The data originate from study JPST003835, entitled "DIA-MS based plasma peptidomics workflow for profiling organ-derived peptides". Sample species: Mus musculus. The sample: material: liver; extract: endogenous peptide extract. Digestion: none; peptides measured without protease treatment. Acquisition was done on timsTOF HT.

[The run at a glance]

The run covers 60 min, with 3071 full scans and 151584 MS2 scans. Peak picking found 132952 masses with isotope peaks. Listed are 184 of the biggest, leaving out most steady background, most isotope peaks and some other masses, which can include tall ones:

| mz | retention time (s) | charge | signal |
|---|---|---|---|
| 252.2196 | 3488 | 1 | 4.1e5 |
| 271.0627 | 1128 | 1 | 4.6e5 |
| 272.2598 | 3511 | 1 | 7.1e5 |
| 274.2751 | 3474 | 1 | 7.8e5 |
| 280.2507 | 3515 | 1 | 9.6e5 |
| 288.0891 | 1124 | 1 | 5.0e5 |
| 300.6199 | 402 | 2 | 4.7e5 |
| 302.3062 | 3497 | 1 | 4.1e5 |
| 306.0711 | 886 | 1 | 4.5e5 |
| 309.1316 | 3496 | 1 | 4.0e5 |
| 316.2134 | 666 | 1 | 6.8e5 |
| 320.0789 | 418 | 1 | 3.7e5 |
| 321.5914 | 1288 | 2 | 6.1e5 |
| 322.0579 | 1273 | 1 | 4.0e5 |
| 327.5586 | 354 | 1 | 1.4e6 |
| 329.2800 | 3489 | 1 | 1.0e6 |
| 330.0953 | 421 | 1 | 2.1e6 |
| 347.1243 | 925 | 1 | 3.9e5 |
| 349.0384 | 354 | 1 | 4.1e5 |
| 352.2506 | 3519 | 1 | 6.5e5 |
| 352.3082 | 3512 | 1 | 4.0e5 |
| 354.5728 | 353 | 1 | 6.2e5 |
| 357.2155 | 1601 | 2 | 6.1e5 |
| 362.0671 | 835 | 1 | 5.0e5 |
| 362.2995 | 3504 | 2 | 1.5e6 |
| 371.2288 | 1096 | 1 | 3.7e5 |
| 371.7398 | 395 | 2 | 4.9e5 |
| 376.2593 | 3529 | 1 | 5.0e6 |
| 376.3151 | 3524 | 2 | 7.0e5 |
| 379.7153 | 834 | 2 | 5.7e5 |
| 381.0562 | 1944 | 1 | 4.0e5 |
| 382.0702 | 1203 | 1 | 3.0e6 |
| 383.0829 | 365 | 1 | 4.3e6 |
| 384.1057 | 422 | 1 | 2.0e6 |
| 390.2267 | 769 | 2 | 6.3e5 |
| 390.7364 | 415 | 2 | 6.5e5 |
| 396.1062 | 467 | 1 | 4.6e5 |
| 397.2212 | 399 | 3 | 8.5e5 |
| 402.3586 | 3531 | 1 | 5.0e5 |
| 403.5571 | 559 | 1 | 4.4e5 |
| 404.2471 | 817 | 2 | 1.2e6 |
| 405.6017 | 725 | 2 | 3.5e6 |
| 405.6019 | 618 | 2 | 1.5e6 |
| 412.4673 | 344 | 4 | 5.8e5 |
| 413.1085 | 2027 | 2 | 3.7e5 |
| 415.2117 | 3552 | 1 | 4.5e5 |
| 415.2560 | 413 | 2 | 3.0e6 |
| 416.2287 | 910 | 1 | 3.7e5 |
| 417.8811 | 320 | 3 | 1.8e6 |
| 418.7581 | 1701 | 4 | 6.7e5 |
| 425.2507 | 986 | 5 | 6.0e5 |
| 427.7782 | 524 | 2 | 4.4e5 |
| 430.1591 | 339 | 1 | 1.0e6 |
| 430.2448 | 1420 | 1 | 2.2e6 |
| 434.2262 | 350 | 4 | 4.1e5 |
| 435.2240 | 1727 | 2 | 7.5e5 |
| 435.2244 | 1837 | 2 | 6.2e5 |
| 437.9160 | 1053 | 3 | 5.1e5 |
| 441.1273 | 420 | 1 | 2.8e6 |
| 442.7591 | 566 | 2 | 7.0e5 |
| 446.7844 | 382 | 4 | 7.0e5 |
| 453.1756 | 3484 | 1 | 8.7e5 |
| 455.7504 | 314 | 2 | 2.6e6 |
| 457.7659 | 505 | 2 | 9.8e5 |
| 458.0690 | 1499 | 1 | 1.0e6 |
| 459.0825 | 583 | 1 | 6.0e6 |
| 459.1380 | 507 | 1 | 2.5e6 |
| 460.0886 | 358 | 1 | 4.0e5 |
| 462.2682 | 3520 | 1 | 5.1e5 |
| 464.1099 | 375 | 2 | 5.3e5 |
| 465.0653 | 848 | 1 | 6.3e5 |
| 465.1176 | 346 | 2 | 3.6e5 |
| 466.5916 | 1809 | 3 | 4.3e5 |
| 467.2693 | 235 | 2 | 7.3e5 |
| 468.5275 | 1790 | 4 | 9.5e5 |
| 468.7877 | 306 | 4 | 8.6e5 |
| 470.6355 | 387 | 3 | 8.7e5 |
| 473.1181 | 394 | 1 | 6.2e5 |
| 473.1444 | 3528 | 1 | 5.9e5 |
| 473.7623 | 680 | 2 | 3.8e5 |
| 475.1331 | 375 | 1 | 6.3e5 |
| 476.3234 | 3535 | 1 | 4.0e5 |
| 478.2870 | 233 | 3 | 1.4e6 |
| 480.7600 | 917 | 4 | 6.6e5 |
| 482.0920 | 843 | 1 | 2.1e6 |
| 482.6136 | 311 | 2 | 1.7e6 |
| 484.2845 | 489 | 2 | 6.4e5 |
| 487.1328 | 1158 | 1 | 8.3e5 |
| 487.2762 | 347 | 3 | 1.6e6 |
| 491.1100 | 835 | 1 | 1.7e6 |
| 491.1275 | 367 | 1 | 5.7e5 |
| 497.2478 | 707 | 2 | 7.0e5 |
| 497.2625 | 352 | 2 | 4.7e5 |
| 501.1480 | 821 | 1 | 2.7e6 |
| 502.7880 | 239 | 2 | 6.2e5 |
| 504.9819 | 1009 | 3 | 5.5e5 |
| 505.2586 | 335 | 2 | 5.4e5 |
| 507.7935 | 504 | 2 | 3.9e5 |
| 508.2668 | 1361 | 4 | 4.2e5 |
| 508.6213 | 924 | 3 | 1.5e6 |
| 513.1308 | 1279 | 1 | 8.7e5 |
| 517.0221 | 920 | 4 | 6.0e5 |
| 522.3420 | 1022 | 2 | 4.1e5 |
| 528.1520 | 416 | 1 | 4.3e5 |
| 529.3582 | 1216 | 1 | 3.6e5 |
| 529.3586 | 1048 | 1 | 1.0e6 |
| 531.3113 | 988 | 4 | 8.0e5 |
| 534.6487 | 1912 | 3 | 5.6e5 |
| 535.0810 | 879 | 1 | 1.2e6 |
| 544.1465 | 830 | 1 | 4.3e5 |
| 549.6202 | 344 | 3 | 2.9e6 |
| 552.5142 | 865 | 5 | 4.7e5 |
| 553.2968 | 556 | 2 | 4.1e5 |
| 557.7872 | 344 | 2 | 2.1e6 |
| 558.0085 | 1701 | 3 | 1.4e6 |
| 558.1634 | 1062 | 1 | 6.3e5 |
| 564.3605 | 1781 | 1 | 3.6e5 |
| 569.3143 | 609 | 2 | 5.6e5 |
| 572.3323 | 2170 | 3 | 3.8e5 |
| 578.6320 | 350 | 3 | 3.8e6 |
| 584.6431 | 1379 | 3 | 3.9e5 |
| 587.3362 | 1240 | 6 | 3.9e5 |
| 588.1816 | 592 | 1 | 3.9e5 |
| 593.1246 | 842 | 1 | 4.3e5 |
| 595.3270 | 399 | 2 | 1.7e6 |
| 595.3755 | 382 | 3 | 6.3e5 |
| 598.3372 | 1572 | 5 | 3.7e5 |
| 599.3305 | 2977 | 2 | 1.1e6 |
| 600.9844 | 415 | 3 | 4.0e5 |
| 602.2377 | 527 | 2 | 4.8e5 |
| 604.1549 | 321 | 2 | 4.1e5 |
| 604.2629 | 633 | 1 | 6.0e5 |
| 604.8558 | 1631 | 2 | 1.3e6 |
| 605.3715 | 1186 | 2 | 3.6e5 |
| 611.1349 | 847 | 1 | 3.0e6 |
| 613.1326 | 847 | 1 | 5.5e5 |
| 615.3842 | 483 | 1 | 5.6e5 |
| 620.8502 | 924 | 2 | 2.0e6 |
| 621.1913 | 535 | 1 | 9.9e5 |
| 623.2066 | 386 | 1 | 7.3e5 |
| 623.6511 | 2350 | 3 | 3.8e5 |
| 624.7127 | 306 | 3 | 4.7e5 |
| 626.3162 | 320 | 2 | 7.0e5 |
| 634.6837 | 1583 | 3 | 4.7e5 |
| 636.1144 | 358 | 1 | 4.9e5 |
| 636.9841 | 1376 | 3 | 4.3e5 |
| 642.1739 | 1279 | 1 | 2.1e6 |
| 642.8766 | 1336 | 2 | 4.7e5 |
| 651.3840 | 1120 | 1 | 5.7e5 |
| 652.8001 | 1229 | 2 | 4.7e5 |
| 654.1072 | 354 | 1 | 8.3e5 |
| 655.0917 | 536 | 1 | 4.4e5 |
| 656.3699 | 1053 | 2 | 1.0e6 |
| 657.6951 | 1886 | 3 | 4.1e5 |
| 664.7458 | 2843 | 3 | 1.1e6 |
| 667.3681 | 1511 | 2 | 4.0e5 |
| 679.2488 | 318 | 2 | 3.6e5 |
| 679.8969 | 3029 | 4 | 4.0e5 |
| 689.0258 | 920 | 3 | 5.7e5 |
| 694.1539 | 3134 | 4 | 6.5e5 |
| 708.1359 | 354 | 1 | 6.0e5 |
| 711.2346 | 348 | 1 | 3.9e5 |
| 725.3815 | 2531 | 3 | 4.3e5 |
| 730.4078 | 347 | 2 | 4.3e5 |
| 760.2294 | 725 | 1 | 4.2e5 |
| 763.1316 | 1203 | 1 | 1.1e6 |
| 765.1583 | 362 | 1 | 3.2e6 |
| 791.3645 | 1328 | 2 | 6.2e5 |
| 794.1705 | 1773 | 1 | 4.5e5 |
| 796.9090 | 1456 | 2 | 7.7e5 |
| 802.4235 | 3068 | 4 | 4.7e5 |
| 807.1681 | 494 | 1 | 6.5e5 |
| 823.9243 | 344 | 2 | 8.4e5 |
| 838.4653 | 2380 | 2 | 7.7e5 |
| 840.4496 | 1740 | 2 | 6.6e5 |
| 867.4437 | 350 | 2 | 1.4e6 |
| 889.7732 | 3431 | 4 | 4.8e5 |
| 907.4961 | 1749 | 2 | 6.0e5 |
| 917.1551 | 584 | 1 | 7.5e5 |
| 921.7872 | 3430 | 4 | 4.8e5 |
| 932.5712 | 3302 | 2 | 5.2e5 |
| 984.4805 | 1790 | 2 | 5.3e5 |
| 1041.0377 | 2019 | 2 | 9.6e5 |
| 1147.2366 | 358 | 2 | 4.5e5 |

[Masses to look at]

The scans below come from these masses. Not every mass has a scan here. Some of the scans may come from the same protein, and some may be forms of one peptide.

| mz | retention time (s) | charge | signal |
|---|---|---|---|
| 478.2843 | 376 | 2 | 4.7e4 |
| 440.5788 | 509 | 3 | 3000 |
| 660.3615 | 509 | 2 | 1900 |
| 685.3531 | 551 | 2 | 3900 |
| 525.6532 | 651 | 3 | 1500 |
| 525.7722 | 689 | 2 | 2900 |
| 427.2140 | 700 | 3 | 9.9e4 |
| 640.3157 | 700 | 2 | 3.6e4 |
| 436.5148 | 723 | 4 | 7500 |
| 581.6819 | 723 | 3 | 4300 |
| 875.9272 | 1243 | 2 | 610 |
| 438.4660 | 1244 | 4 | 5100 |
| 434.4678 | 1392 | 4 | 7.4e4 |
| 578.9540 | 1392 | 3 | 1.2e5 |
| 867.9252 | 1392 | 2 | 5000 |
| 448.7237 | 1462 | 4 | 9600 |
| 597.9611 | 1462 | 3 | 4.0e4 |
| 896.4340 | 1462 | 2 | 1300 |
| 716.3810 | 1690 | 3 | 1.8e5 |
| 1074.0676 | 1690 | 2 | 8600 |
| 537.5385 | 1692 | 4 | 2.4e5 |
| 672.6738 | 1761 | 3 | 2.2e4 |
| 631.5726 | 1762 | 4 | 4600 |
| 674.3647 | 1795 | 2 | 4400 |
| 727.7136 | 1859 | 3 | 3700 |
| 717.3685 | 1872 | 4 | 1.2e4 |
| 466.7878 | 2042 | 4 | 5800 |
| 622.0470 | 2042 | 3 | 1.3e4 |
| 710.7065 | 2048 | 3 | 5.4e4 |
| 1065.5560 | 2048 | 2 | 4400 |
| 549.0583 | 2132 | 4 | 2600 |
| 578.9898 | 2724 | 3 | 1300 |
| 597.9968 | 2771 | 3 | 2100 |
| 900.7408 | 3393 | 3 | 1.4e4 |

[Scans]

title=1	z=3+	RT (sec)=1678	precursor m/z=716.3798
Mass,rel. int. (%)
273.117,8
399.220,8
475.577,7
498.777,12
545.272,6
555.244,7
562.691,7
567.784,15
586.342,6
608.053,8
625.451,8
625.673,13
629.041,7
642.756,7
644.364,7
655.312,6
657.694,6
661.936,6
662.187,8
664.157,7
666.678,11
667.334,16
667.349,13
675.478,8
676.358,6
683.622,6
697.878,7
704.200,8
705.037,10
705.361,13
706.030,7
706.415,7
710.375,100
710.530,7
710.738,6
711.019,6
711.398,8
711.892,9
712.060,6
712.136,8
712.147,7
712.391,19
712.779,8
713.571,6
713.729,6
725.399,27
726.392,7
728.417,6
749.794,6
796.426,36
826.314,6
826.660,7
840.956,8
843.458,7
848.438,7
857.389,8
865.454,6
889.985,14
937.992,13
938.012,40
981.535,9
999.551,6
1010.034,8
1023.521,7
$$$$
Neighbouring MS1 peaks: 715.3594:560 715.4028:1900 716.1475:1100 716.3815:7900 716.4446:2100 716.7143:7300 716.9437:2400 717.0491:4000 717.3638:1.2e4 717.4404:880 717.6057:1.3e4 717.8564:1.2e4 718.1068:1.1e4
Suggested sequence: QGSPPLKEWQSLAGPHSSKL - 90%
Source protein: Peroxisomal bifunctional enzyme (Ehhadh, Q9DBM2)
Interpreted peaks:
m/z 725.399: y7
m/z 796.426: y8
m/z 498.777: y10++
m/z 840.956: y15++
m/z 938.012: y17++
m/z 625.673: y17+++
m/z 981.535: y18++
m/z 1010.034: y19++
m/z 273.117: b3
m/z 1023.521: b9
m/z 676.358: b12++
m/z 567.784: b10-NH3++
m/z 667.349: b12-H2O++
m/z 848.438: b16-H2O++
m/z 710.375: p-H2O+++

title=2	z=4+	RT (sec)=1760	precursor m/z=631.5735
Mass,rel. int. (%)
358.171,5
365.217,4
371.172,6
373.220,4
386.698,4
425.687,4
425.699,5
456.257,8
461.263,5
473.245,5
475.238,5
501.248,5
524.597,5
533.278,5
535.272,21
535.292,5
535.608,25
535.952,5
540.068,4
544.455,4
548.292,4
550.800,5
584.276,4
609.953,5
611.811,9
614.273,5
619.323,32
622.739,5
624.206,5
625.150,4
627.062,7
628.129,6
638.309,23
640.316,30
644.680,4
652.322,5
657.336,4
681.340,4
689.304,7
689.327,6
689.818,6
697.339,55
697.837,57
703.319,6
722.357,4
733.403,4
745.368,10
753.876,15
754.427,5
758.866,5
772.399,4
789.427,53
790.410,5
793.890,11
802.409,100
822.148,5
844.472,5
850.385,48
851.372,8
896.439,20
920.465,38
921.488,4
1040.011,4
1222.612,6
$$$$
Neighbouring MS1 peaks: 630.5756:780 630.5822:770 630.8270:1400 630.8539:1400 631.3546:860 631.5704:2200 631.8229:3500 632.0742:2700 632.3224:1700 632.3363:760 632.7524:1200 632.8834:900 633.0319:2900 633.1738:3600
Suggested sequence: KQAQYLGMPINGPFKPDHYRY - 99%
Source protein: Adenosylhomocysteinase (Ahcy, P50247)
Interpreted peaks:
m/z 501.248: y3
m/z 638.309: y4
m/z 850.385: y6
m/z 425.699: y6++
m/z 1222.612: y9
m/z 611.811: y9++
m/z 640.316: y10++
m/z 697.339: y11++
m/z 753.876: y12++
m/z 802.409: y13++
m/z 535.272: y13+++
m/z 896.439: y15++
m/z 456.257: b4
m/z 619.323: b5
m/z 789.427: b7
m/z 920.465: b8
m/z 745.368: y12-NH3++
m/z 793.890: y13-NH3++
m/z 772.399: b7-NH3
m/z 386.698: b7-NH3++
m/z 627.062: p-H2O++++
m/z 535.608: y13+++ iso1
m/z 697.837: y11++ iso1

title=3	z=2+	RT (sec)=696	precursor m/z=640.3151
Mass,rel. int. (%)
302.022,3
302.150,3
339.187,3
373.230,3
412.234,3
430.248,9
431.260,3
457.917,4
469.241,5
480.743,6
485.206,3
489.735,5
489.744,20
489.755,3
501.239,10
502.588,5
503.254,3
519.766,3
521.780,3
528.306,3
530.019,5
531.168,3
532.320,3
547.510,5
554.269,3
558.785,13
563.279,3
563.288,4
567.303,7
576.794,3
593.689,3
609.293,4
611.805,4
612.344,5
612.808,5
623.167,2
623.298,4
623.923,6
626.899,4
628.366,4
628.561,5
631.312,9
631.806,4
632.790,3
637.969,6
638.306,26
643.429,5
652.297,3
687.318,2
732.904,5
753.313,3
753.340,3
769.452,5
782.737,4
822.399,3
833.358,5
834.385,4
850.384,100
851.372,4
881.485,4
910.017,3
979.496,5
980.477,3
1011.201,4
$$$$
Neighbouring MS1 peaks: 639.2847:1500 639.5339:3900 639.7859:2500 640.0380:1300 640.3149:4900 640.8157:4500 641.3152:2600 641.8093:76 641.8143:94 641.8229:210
Relative to scan 2, this peptide measures about 1243.65 Da lighter. Shared peaks include scan 2's y4, y6 and y9++.
Suggested sequence: GPFKPDHYRY - 99%
Source protein: Adenosylhomocysteinase (Ahcy, P50247)
Interpreted peaks:
m/z 638.306: y4
m/z 753.340: y5
m/z 850.384: y6
m/z 489.744: y7++
m/z 563.279: y8++
m/z 611.805: y9++
m/z 302.150: b3
m/z 430.248: b4
m/z 833.358: y6-NH3
m/z 480.743: y7-H2O++
m/z 554.269: y8-H2O++
m/z 412.234: b4-H2O
m/z 631.312: p-H2O++
m/z 631.806: p-NH3++

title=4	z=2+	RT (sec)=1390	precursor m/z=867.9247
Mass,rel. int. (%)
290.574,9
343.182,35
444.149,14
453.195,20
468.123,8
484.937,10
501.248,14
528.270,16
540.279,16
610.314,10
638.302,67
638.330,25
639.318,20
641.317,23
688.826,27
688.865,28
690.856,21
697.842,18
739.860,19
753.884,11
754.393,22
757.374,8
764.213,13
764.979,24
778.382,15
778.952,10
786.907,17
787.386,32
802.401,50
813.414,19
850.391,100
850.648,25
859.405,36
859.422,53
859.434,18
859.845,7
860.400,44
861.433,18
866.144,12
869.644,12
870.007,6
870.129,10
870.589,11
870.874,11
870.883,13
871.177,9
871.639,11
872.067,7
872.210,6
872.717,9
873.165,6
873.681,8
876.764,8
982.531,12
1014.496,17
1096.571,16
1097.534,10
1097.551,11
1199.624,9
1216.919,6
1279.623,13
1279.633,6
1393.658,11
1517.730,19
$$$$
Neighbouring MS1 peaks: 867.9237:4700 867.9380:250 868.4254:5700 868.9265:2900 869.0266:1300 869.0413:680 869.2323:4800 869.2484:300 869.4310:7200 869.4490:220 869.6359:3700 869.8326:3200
Against scan 3, the neutral mass is about 455.22 Da heavier. The peaks in common include scan 3's y4 and y6. Moved by the same mass: that scan's b3 to 757.374 (b7 here).
Suggested sequence: MPINGPFKPDHYRY - 99%
Source protein: Adenosylhomocysteinase (Ahcy, P50247)
Interpreted peaks:
m/z 501.248: y3
m/z 638.302: y4
m/z 850.391: y6
m/z 1279.623: y10
m/z 1393.658: y11
m/z 753.884: y12++
m/z 802.401: y13++
m/z 610.314: b6
m/z 757.374: b7
m/z 982.531: b9
m/z 1097.551: b10
m/z 688.826: y11-NH3++
m/z 540.279: b10-H2O++
m/z 859.405: p-NH3++

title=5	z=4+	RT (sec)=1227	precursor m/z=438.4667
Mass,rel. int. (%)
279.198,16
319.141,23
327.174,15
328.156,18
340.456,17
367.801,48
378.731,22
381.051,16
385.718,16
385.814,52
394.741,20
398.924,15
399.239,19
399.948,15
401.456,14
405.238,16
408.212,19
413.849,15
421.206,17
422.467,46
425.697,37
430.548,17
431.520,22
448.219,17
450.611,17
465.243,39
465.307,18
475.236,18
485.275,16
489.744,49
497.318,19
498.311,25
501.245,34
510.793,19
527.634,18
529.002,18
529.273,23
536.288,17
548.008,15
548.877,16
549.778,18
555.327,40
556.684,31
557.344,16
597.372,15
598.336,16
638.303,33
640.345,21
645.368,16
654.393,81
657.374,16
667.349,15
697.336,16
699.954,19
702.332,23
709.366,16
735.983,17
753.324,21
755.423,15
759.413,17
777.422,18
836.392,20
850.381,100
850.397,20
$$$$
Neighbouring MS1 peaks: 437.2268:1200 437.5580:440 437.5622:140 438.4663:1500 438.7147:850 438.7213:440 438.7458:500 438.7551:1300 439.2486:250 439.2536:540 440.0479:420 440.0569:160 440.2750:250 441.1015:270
Relative to scan 4, this peptide measures about 16.00 Da heavier. Recurring here: scan 4's y3, y4 and y6.
Suggested sequence: M[Oxidation]PINGPFKPDHYRY - 99%
Source protein: Adenosylhomocysteinase (Ahcy, P50247)
Interpreted peaks:
m/z 501.245: y3
m/z 638.303: y4
m/z 753.324: y5
m/z 850.381: y6
m/z 425.697: y6++
m/z 489.744: y7++
m/z 408.212: y9+++
m/z 697.336: y11++
m/z 465.243: b5-CH4SO
m/z 709.366: b7-CH4SO
m/z 422.467: p-CH4SO++++

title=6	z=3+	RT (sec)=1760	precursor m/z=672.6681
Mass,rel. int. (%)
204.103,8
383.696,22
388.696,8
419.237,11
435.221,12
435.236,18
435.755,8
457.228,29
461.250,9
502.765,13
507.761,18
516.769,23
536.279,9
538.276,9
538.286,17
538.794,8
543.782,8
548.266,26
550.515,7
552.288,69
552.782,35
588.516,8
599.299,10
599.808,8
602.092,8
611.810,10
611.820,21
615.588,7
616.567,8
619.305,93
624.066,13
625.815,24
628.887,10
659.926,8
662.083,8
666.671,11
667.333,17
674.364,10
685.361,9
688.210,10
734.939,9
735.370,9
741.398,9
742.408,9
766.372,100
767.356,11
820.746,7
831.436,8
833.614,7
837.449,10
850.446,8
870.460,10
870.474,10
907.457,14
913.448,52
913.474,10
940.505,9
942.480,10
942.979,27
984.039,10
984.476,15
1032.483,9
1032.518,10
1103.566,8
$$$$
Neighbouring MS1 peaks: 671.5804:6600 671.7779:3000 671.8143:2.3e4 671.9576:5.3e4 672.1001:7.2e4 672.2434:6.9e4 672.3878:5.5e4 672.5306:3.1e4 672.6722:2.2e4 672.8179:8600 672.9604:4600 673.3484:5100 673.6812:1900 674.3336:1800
Suggested sequence: GSGQARALQYAFFAEKSAN - 90%
Source protein: Peroxisomal bifunctional enzyme (Ehhadh, Q9DBM2)
Interpreted peaks:
m/z 204.103: y2
m/z 548.266: y5
m/z 619.305: y6
m/z 766.372: y7
m/z 383.696: y7++
m/z 913.448: y8
m/z 457.228: y8++
m/z 984.476: y9
m/z 741.398: b8
m/z 435.236: b9++
m/z 1032.518: b10
m/z 516.769: b10++
m/z 1103.566: b11
m/z 552.288: b11++
m/z 625.815: b12++
m/z 942.480: b18++
m/z 507.761: b10-H2O++
m/z 543.782: b11-NH3++
m/z 666.671: p-H2O+++

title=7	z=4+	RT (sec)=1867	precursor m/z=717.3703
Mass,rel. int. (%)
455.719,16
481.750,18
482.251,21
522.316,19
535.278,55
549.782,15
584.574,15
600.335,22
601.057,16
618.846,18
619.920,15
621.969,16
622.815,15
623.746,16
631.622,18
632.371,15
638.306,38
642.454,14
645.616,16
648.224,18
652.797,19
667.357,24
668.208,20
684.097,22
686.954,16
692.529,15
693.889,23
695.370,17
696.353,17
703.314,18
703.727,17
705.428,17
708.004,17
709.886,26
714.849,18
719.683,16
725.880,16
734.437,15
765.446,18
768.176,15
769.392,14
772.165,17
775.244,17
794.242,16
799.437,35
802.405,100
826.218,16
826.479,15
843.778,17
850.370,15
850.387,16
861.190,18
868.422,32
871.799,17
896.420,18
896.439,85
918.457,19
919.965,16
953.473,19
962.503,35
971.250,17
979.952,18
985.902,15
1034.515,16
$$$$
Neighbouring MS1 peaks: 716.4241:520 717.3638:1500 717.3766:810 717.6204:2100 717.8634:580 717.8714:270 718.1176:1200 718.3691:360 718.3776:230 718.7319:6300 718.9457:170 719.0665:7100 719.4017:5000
Against scan 2, the neutral mass is about 343.19 Da heavier. Recurring here: that scan's y4, y6, y13++, y13+++ and y15++. Shifted by that mass: that scan's b4 to 799.437 (b7 here), b5 to 962.503 (b8 here).
Suggested sequence: LTEKQAQYLGMPINGPFKPDHYRY - 90%
Source protein: Adenosylhomocysteinase (Ahcy, P50247)
Interpreted peaks:
m/z 638.306: y4
m/z 850.387: y6
m/z 802.405: y13++
m/z 535.278: y13+++
m/z 896.439: y15++
m/z 1034.515: y17++
m/z 918.457: y23+++
m/z 600.335: b5
m/z 799.437: b7
m/z 962.503: b8
m/z 481.750: b8++
m/z 482.251: b8++ iso1

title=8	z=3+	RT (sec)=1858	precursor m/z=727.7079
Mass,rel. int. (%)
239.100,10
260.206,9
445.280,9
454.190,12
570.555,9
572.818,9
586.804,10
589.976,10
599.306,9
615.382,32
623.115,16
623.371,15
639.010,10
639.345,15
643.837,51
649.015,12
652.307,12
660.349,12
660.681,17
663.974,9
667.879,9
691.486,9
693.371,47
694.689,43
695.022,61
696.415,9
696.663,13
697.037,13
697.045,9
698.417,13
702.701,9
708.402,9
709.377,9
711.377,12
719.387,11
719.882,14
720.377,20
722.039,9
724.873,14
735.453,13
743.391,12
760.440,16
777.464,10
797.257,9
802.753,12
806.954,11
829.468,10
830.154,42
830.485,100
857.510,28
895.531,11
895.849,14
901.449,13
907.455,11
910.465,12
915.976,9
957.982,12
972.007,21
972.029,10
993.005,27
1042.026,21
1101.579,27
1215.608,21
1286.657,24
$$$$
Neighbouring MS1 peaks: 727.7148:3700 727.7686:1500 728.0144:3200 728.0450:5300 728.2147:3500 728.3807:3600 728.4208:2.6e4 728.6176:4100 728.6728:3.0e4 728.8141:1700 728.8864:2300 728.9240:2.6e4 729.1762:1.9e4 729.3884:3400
Suggested sequence: VPAINVNDSVTKSKFDNLYG - 90%
Source protein: Adenosylhomocysteinase (Ahcy, P50247)
Interpreted peaks:
m/z 239.100: y2
m/z 586.804: y10++
m/z 993.005: y18++
m/z 694.689: y19+++
m/z 708.402: b7
m/z 910.465: b9
m/z 972.007: b18++
m/z 722.039: p-NH3+++
m/z 695.022: y19+++ iso1

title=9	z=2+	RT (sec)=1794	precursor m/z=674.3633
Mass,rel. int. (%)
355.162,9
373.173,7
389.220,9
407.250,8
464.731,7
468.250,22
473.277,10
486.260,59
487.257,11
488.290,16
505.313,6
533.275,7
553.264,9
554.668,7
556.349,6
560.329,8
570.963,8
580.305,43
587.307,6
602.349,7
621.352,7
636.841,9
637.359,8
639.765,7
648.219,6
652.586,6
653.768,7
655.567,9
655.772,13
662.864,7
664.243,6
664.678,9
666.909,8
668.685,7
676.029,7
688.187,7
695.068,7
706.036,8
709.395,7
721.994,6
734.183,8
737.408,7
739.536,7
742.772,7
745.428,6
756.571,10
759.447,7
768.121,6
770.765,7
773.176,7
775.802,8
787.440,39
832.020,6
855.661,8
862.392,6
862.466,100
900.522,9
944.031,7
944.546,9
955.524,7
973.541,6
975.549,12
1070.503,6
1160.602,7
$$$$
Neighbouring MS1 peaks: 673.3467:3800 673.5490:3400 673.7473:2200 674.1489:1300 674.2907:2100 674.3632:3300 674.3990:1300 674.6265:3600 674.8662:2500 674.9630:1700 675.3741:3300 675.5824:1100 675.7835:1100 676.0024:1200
Suggested sequence: [Acetyl]-SDKLPYKVADIG - 99%
Source protein: Adenosylhomocysteinase (Ahcy, P50247)
Interpreted peaks:
m/z 602.349: y6
m/z 862.466: y8
m/z 975.549: y9
m/z 373.173: b3
m/z 486.260: b4
m/z 973.541: b8
m/z 580.305: b10++
m/z 636.841: b11++
m/z 355.162: b3-H2O
m/z 468.250: b4-H2O
m/z 955.524: b8-H2O
m/z 389.220: int(PYK)
m/z 488.290: int(PYKV)

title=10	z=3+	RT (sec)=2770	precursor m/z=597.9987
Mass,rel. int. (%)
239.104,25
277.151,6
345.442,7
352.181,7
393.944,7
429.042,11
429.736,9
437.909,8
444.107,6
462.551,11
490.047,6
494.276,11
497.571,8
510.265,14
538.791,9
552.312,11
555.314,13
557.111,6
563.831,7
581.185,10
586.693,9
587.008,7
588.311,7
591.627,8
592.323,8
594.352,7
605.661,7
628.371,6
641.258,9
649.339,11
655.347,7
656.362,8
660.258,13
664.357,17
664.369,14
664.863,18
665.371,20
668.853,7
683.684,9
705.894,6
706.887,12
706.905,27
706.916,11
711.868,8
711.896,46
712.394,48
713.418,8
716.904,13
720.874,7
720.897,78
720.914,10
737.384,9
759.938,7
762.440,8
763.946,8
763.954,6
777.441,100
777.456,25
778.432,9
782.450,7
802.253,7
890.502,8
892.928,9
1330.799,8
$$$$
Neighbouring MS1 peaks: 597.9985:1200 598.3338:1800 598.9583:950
Suggested sequence: SHGVLGLYRGLSSLLYG - 90%
Source protein: Tricarboxylate transport protein, mitochondrial (Slc25a1, Q8JZU2)
Interpreted peaks:
m/z 239.104: y2
m/z 352.181: y3
m/z 552.312: y5
m/z 494.276: b5
m/z 664.369: b7
m/z 664.357: b13++
m/z 720.897: b14++
m/z 777.441: b15++
m/z 655.347: b13-H2O++
m/z 711.896: b14-H2O++
m/z 712.394: b14-NH3++
m/z 592.323: p-NH3+++
m/z 664.863: b13++ iso1
m/z 665.371: b13++ iso2

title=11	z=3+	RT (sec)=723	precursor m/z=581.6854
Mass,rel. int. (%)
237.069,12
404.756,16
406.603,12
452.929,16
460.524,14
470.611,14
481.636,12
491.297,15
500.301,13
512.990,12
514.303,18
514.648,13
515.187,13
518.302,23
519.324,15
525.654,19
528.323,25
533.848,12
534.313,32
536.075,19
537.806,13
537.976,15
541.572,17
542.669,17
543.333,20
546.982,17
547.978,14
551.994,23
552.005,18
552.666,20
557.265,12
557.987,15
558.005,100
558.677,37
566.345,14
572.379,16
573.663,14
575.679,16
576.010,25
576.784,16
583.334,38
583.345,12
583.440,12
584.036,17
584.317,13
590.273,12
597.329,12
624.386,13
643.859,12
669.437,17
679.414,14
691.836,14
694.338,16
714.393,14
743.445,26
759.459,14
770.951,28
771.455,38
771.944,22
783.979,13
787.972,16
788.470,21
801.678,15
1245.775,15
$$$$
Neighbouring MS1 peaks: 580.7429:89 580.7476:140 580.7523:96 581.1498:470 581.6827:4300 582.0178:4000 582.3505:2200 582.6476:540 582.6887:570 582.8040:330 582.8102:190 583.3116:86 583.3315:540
Suggested sequence: APGSGKPKLTHPGKAILA - 90%
Source protein: Tricarboxylate transport protein, mitochondrial (Slc25a1, Q8JZU2)
Interpreted peaks:
m/z 572.379: y6
m/z 669.437: y7
m/z 1245.775: y12
m/z 759.459: y15++
m/z 787.972: y16++
m/z 525.654: y16+++
m/z 558.005: y17+++
m/z 537.806: b11++
m/z 770.951: b16++
m/z 566.345: y11-NH3++
m/z 575.679: p-H2O+++
m/z 576.010: p-NH3+++
m/z 771.455: b16++ iso1
m/z 788.470: y16++ iso1

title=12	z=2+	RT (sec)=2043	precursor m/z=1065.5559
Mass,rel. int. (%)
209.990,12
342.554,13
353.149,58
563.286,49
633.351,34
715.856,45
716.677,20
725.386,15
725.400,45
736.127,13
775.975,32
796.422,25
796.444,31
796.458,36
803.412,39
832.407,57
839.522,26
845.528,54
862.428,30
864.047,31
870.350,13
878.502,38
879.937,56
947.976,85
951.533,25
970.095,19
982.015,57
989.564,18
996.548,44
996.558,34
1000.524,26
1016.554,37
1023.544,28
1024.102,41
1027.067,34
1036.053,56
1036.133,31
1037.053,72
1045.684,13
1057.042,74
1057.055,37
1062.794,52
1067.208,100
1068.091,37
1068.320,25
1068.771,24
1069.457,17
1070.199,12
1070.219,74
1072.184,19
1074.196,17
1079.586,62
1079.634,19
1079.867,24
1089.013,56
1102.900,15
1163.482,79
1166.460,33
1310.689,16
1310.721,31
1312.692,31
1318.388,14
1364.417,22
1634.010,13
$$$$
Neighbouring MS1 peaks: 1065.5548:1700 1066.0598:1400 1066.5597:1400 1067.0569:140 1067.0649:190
Suggested sequence: [Gln->pyro-Glu]-QGSPPLKEWQSLAGPHSSKL - 90%
Source protein: Peroxisomal bifunctional enzyme (Ehhadh, Q9DBM2)
Interpreted peaks:
m/z 725.400: y7
m/z 796.422: y8
m/z 996.548: y10
m/z 1310.689: y12
m/z 353.149: b4
m/z 563.286: b6
m/z 1057.042: p-NH3++

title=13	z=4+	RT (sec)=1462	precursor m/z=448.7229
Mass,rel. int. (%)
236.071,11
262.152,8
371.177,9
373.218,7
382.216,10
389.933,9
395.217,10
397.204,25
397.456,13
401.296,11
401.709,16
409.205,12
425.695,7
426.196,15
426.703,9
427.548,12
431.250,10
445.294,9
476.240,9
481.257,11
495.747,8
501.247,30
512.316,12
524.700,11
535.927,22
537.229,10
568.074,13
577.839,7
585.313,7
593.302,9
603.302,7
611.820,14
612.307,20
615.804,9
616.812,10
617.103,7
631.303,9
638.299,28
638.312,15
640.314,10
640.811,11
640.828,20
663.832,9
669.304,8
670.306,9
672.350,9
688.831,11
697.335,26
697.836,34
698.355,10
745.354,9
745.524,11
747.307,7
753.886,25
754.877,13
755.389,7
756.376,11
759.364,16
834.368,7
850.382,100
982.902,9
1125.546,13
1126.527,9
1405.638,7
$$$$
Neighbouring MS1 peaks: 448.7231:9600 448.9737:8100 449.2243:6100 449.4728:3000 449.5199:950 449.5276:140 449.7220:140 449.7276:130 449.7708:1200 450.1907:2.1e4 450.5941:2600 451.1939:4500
Relative to scan 4, the neutral mass is about 57.03 Da heavier. The peaks in common include scan 4's y3, y4 and y6.
Suggested sequence: GMPINGPFKPDHYRY - 99%
Source protein: Adenosylhomocysteinase (Ahcy, P50247)
Interpreted peaks:
m/z 501.247: y3
m/z 638.299: y4
m/z 850.382: y6
m/z 425.695: y6++
m/z 1125.546: y8
m/z 640.314: y10++
m/z 697.335: y11++
m/z 631.303: y10-H2O++
m/z 640.811: y10++ iso1
m/z 697.836: y11++ iso1

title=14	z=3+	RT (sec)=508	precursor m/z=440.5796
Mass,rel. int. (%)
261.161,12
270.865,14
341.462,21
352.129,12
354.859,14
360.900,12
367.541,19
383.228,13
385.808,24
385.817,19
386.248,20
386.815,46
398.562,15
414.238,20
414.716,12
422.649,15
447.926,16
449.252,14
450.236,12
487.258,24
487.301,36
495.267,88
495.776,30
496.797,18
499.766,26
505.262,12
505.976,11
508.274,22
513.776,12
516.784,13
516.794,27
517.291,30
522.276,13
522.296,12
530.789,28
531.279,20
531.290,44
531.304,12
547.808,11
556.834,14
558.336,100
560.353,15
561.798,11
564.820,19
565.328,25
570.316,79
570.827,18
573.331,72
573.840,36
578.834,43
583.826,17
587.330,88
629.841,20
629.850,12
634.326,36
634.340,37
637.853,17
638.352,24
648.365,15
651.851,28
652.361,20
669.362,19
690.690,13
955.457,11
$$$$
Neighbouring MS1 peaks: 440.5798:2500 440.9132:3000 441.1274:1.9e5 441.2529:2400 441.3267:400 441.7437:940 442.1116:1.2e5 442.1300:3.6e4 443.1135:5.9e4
Suggested sequence: YLRGSGQARALQ - 99%
Source protein: Peroxisomal bifunctional enzyme (Ehhadh, Q9DBM2)
Interpreted peaks:
m/z 487.301: y4
m/z 558.336: y5
m/z 522.296: y10++
m/z 578.834: y11++
m/z 634.326: b6
m/z 495.267: b9++
m/z 530.789: b10++
m/z 587.330: b11++
m/z 669.362: y6-NH3
m/z 513.776: y10-NH3++
m/z 570.316: y11-NH3++
m/z 522.276: b10-NH3++

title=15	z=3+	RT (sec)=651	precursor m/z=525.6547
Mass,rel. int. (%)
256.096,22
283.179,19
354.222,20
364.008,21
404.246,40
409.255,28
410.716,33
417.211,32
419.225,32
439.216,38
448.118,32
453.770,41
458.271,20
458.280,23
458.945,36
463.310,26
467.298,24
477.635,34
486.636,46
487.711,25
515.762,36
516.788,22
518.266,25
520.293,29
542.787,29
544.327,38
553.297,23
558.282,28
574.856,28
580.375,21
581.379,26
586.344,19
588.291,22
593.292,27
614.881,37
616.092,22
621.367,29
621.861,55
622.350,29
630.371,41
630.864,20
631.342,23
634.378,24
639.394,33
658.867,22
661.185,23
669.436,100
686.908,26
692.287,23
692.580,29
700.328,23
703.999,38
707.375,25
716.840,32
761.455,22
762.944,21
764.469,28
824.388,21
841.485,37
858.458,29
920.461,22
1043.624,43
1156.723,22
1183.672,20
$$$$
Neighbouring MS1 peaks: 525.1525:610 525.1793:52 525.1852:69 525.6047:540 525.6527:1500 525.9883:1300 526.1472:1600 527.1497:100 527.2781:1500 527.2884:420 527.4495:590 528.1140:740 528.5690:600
Compared with scan 11, the neutral mass is about 168.09 Da lighter. Shared peaks include scan 11's y7. Shifted by that mass, divided by the ion's charge: scan 11's b11++ to 453.770 (b9++ here), b16++ to 686.908 (b14++ here).
Suggested sequence: GSGKPKLTHPGKAILA - 90%
Source protein: Tricarboxylate transport protein, mitochondrial (Slc25a1, Q8JZU2)
Interpreted peaks:
m/z 669.436: y7
m/z 574.856: y11++
m/z 477.635: y14+++
m/z 453.770: b9++
m/z 630.371: b13++
m/z 686.908: b14++
m/z 614.881: y12-NH3++
m/z 586.344: b12-NH3++
m/z 621.367: b13-H2O++
m/z 621.861: b13-NH3++
m/z 283.179: int(GKP)

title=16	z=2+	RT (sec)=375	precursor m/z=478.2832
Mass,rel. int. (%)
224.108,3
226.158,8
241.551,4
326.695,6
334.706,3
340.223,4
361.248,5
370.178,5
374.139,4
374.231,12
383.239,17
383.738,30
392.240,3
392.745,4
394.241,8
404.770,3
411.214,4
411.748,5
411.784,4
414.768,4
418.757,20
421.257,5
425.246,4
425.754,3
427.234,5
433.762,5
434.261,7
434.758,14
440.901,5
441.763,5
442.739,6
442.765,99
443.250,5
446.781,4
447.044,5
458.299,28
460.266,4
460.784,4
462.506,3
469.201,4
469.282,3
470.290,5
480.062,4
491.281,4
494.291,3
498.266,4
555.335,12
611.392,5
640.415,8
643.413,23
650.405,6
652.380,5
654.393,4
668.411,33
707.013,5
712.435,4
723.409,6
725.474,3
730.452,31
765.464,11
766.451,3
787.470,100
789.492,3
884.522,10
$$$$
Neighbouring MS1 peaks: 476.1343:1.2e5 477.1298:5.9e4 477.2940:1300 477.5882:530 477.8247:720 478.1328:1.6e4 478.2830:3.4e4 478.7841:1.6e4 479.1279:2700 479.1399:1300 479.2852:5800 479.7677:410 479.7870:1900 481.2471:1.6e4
Suggested sequence: APGSGKPKLT - 99%
Source protein: Tricarboxylate transport protein, mitochondrial (Slc25a1, Q8JZU2)
Interpreted peaks:
m/z 361.248: y3
m/z 458.299: y4
m/z 643.413: y6
m/z 730.452: y7
m/z 787.470: y8
m/z 394.241: y8++
m/z 884.522: y9
m/z 442.765: y9++
m/z 370.178: b5
m/z 498.266: b6
m/z 723.409: b8
m/z 418.757: b9++
m/z 712.435: y7-H2O
m/z 433.762: y9-H2O++
m/z 469.282: p-H2O++
m/z 427.234: int(PGSGK)

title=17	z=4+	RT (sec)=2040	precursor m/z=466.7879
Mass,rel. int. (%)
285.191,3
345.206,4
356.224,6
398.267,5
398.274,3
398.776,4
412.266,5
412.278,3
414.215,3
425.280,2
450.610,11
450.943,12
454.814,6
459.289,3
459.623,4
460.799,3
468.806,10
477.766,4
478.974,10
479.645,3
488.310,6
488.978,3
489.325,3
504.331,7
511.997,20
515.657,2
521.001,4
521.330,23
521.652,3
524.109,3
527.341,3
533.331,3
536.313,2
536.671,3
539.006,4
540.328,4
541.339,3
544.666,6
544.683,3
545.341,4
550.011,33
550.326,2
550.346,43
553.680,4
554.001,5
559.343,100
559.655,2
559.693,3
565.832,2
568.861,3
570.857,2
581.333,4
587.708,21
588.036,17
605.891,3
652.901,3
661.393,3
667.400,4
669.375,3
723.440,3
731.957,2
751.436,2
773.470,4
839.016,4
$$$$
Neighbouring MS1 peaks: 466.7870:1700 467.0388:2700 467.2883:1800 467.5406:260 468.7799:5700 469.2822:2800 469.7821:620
Suggested sequence: NGRRIILLAEGRLVNLG - 90%
Source protein: Adenosylhomocysteinase (Ahcy, P50247)
Interpreted peaks:
m/z 412.266: b7++
m/z 468.806: b8++
m/z 504.331: b9++
m/z 450.610: b12+++
m/z 731.957: b13++
m/z 488.310: b13+++
m/z 521.330: b14+++
m/z 559.343: b15+++
m/z 723.440: b13-NH3++
m/z 450.943: b12+++ iso1

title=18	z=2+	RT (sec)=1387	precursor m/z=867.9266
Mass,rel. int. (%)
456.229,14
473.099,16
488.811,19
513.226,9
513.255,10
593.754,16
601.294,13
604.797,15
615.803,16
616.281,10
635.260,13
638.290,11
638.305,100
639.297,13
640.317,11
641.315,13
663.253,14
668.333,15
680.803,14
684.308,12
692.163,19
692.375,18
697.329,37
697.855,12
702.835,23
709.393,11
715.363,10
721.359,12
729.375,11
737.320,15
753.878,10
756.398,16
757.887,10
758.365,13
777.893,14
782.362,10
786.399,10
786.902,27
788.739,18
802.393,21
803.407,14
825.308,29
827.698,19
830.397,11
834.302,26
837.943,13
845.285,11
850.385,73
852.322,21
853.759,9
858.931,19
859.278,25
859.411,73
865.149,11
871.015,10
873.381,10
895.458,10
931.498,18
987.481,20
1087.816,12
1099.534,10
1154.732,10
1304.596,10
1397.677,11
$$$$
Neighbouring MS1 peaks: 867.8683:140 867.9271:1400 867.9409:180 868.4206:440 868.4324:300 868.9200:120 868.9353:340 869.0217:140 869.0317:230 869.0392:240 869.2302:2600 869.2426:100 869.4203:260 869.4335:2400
Same precursor as scan 4 and at about the same time. Shared peaks include that scan's y4, y6 and y12++.
Suggested sequence: MPINGPFKPDHYRY - 99%
Source protein: Adenosylhomocysteinase (Ahcy, P50247)
Interpreted peaks:
m/z 638.305: y4
m/z 850.385: y6
m/z 640.317: y10++
m/z 697.329: y11++
m/z 753.878: y12++
m/z 456.229: b4
m/z 513.255: b5
m/z 1397.677: b12
m/z 858.931: p-H2O++
m/z 859.411: p-NH3++

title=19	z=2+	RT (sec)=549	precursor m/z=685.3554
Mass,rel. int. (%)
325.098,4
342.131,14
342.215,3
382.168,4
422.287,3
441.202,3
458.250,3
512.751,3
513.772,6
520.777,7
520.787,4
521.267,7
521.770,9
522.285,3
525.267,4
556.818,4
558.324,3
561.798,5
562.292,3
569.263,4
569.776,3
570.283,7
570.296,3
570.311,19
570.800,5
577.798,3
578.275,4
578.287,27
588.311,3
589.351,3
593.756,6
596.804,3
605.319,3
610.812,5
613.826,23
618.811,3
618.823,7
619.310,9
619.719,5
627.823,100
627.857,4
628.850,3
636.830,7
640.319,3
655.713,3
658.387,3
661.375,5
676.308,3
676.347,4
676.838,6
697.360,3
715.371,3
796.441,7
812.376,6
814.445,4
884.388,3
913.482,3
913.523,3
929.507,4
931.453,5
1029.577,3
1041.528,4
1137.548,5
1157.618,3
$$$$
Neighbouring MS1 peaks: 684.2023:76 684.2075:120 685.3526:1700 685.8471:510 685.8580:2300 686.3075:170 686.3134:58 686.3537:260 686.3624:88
Suggested sequence: DPEVQKDTKNVP - 95%
Source protein: Stress-70 protein, mitochondrial (Hspa9, P38647)
Interpreted peaks:
m/z 558.324: y5
m/z 929.507: y8
m/z 1157.618: y10
m/z 342.131: b3
m/z 441.202: b4
m/z 569.263: b5
m/z 697.360: b6
m/z 812.376: b7
m/z 1041.528: b9
m/z 521.267: b9++
m/z 578.287: b10++
m/z 627.823: b11++
m/z 570.311: y10-H2O++
m/z 570.800: y10-NH3++
m/z 512.751: b9-NH3++
m/z 1137.548: b10-H2O
m/z 569.776: b10-NH3++
m/z 618.811: b11-H2O++
m/z 619.310: b11-NH3++
m/z 676.347: p-H2O++
m/z 676.838: p-NH3++
m/z 342.215: int(KNV)
m/z 521.770: b9++ iso1

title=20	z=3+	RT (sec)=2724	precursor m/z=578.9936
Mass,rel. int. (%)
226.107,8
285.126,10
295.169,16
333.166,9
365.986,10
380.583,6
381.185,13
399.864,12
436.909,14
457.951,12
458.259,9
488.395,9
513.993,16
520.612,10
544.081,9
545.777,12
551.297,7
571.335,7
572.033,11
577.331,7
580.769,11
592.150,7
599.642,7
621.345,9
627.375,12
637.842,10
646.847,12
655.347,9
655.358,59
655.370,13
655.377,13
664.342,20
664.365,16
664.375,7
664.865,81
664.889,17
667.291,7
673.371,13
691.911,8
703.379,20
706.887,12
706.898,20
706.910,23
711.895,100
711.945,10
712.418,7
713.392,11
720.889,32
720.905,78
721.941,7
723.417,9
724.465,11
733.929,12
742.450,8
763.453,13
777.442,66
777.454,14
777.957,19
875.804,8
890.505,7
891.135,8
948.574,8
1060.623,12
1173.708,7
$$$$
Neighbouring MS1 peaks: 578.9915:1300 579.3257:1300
Compared with scan 10, this peptide measures about 57.02 Da lighter. The peaks in common include that scan's b7, b13++, b14++ and b15++. Moved by the same mass: that scan's y3 to 295.169 (y2 here).
Suggested sequence: SHGVLGLYRGLSSLLY - 99%
Source protein: Tricarboxylate transport protein, mitochondrial (Slc25a1, Q8JZU2)
Interpreted peaks:
m/z 295.169: y2
m/z 621.345: y11++
m/z 381.185: b4
m/z 551.297: b6
m/z 664.375: b7
m/z 577.331: b11++
m/z 664.365: b13++
m/z 720.905: b14++
m/z 777.442: b15++
m/z 890.505: y8-H2O
m/z 655.358: b13-H2O++
m/z 711.895: b14-H2O++

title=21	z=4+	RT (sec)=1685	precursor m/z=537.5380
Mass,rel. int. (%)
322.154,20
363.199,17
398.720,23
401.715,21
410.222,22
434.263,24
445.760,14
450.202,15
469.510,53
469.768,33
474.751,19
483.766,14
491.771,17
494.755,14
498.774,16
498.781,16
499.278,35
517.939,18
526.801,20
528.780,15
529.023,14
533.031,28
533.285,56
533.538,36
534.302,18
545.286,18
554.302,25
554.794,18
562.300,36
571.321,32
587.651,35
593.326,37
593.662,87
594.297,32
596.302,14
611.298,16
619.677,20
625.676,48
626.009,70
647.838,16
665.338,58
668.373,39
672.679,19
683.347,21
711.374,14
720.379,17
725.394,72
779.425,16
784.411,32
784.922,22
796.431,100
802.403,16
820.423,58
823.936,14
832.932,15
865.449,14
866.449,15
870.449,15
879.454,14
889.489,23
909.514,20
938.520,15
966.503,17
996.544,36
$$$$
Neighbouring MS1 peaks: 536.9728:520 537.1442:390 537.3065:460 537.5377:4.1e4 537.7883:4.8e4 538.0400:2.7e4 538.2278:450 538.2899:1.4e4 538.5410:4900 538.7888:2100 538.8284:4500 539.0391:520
Same neutral mass as scan 1, in a different charge state and at about the same time. Shared peaks include scan 1's y7, y8, y10++ and y17+++.
Suggested sequence: QGSPPLKEWQSLAGPHSSKL - 99%
Source protein: Peroxisomal bifunctional enzyme (Ehhadh, Q9DBM2)
Interpreted peaks:
m/z 434.263: y4
m/z 571.321: y5
m/z 668.373: y6
m/z 725.394: y7
m/z 363.199: y7++
m/z 796.431: y8
m/z 398.720: y8++
m/z 909.514: y9
m/z 996.544: y10
m/z 498.774: y10++
m/z 720.379: y13++
m/z 784.411: y14++
m/z 889.489: y16++
m/z 593.326: y16+++
m/z 625.676: y17+++
m/z 469.510: y17++++
m/z 672.679: b19+++
m/z 554.302: y5-NH3
m/z 711.374: y13-H2O++
m/z 450.202: b5-NH3
m/z 562.300: b6-H2O
m/z 820.423: b8-NH3
m/z 410.222: b8-H2O++
m/z 611.298: b11-NH3++
m/z 533.031: p-H2O++++
m/z 533.285: p-NH3++++
m/z 322.154: int(PHS)
m/z 533.538: p-NH3++++ iso1
m/z 626.009: y17+++ iso1

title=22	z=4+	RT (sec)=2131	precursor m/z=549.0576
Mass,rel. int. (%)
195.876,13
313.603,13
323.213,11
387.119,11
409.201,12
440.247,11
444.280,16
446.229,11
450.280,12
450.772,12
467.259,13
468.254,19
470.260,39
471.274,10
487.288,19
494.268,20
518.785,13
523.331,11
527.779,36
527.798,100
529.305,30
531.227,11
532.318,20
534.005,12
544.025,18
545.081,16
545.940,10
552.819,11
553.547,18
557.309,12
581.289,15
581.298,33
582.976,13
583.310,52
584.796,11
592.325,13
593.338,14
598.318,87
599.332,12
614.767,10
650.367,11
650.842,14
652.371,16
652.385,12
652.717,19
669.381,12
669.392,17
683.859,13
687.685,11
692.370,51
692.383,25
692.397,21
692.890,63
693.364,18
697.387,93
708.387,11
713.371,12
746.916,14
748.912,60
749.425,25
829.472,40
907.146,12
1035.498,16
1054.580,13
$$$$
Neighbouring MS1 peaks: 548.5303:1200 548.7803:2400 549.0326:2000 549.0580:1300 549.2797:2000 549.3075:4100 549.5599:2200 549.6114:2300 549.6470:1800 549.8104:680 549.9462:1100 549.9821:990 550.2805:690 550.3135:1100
Suggested sequence: [Acetyl]-AKVEQVLSLEPQHELKFR - 99%
Source protein: Vesicle-associated membrane protein-associated protein B (Vapb, Q9QY76)
Interpreted peaks:
m/z 450.280: y3
m/z 692.397: y5
m/z 829.472: y6
m/z 1054.580: y8
m/z 527.798: y8++
m/z 692.370: y11++
m/z 748.912: y12++
m/z 470.260: b4
m/z 598.318: b5
m/z 697.387: b6
m/z 518.785: y8-H2O++
m/z 583.310: y9-H2O++
m/z 683.859: y11-NH3++
m/z 323.213: b3-H2O
m/z 581.289: b5-NH3
m/z 440.247: b8-H2O++
m/z 669.392: a6

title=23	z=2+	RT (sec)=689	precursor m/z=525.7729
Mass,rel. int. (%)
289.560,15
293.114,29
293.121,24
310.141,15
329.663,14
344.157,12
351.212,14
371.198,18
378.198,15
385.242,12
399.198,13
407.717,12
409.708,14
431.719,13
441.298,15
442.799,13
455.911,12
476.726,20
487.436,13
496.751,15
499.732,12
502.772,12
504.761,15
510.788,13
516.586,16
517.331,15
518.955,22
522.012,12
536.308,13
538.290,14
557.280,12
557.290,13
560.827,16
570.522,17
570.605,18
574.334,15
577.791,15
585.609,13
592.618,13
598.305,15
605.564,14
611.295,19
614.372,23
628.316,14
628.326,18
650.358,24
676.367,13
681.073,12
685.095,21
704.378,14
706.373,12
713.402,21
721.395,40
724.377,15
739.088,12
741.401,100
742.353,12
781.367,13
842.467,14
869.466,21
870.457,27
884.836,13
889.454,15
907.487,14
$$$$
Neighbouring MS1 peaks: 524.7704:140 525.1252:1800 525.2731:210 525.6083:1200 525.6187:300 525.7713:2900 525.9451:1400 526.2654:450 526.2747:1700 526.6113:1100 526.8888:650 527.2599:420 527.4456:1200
Suggested sequence: GSGQARALQY - 99%
Source protein: Peroxisomal bifunctional enzyme (Ehhadh, Q9DBM2)
Interpreted peaks:
m/z 310.141: y2
m/z 650.358: y5
m/z 721.395: y6
m/z 557.280: b6
m/z 628.316: b7
m/z 741.401: b8
m/z 371.198: b8++
m/z 869.466: b9
m/z 293.114: y2-NH3
m/z 704.378: y6-NH3
m/z 889.454: y8-NH3
m/z 611.295: b7-NH3
m/z 724.377: b8-NH3
m/z 713.402: a8
m/z 344.157: int(SGQA)

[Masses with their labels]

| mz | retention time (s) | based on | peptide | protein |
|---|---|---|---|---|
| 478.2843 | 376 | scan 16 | APGSGKPKLT | Slc25a1 |
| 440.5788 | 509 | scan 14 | YLRGSGQARALQ | Ehhadh |
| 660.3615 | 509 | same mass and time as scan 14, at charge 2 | YLRGSGQARALQ | Ehhadh |
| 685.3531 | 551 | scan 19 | DPEVQKDTKNVP | Hspa9 |
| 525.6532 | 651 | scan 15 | GSGKPKLTHPGKAILA | Slc25a1 |
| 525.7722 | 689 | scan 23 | GSGQARALQY | Ehhadh |
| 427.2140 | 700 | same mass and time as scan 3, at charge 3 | GPFKPDHYRY | Ahcy |
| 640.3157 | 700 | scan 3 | GPFKPDHYRY | Ahcy |
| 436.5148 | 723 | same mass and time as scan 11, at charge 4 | APGSGKPKLTHPGKAILA | Slc25a1 |
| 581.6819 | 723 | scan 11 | APGSGKPKLTHPGKAILA | Slc25a1 |
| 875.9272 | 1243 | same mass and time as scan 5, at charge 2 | M[Oxidation]PINGPFKPDHYRY | Ahcy |
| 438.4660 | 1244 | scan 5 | M[Oxidation]PINGPFKPDHYRY | Ahcy |
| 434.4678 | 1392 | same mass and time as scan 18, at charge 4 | MPINGPFKPDHYRY | Ahcy |
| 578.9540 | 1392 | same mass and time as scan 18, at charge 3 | MPINGPFKPDHYRY | Ahcy |
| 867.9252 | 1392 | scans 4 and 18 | MPINGPFKPDHYRY | Ahcy |
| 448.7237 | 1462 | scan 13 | GMPINGPFKPDHYRY | Ahcy |
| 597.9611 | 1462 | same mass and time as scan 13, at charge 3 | GMPINGPFKPDHYRY | Ahcy |
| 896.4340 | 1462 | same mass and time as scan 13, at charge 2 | GMPINGPFKPDHYRY | Ahcy |
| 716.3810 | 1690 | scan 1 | QGSPPLKEWQSLAGPHSSKL | Ehhadh |
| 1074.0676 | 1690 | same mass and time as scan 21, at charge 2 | QGSPPLKEWQSLAGPHSSKL | Ehhadh |
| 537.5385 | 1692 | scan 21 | QGSPPLKEWQSLAGPHSSKL | Ehhadh |
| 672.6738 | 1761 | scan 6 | GSGQARALQYAFFAEKSAN | Ehhadh |
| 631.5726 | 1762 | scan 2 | KQAQYLGMPINGPFKPDHYRY | Ahcy |
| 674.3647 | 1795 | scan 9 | [Acetyl]-SDKLPYKVADIG | Ahcy |
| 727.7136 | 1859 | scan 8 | VPAINVNDSVTKSKFDNLYG | Ahcy |
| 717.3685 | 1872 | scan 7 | LTEKQAQYLGMPINGPFKPDHYRY | Ahcy |
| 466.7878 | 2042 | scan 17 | NGRRIILLAEGRLVNLG | Ahcy |
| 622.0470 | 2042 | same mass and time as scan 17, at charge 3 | NGRRIILLAEGRLVNLG | Ahcy |
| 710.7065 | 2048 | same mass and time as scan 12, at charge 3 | [Gln->pyro-Glu]-QGSPPLKEWQSLAGPHSSKL | Ehhadh |
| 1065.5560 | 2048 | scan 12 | [Gln->pyro-Glu]-QGSPPLKEWQSLAGPHSSKL | Ehhadh |
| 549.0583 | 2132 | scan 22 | [Acetyl]-AKVEQVLSLEPQHELKFR | Vapb |
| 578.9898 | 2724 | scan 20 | SHGVLGLYRGLSSLLY | Slc25a1 |
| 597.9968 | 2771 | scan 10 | SHGVLGLYRGLSSLLYG | Slc25a1 |
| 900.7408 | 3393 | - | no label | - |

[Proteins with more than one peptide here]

- Scans 1, 6, 12, 14, 21 and 23: 4 peptides of Peroxisomal bifunctional enzyme (Ehhadh, Q9DBM2). These scans cover residues 256-277 and 699-718 of its 718 residues.
- Scans 2, 3, 4, 5, 7, 8, 9, 13, 17 and 18: 8 peptides of Adenosylhomocysteinase (Ahcy, P50247). These scans cover residues 2-13, 175-194, 332-348 and 409-432 of its 432 residues.
- Scans 10, 11, 15, 16 and 20: 5 peptides of Tricarboxylate transport protein, mitochondrial (Slc25a1, Q8JZU2). These scans cover residues 14-31 and 77-93 of its 311 residues.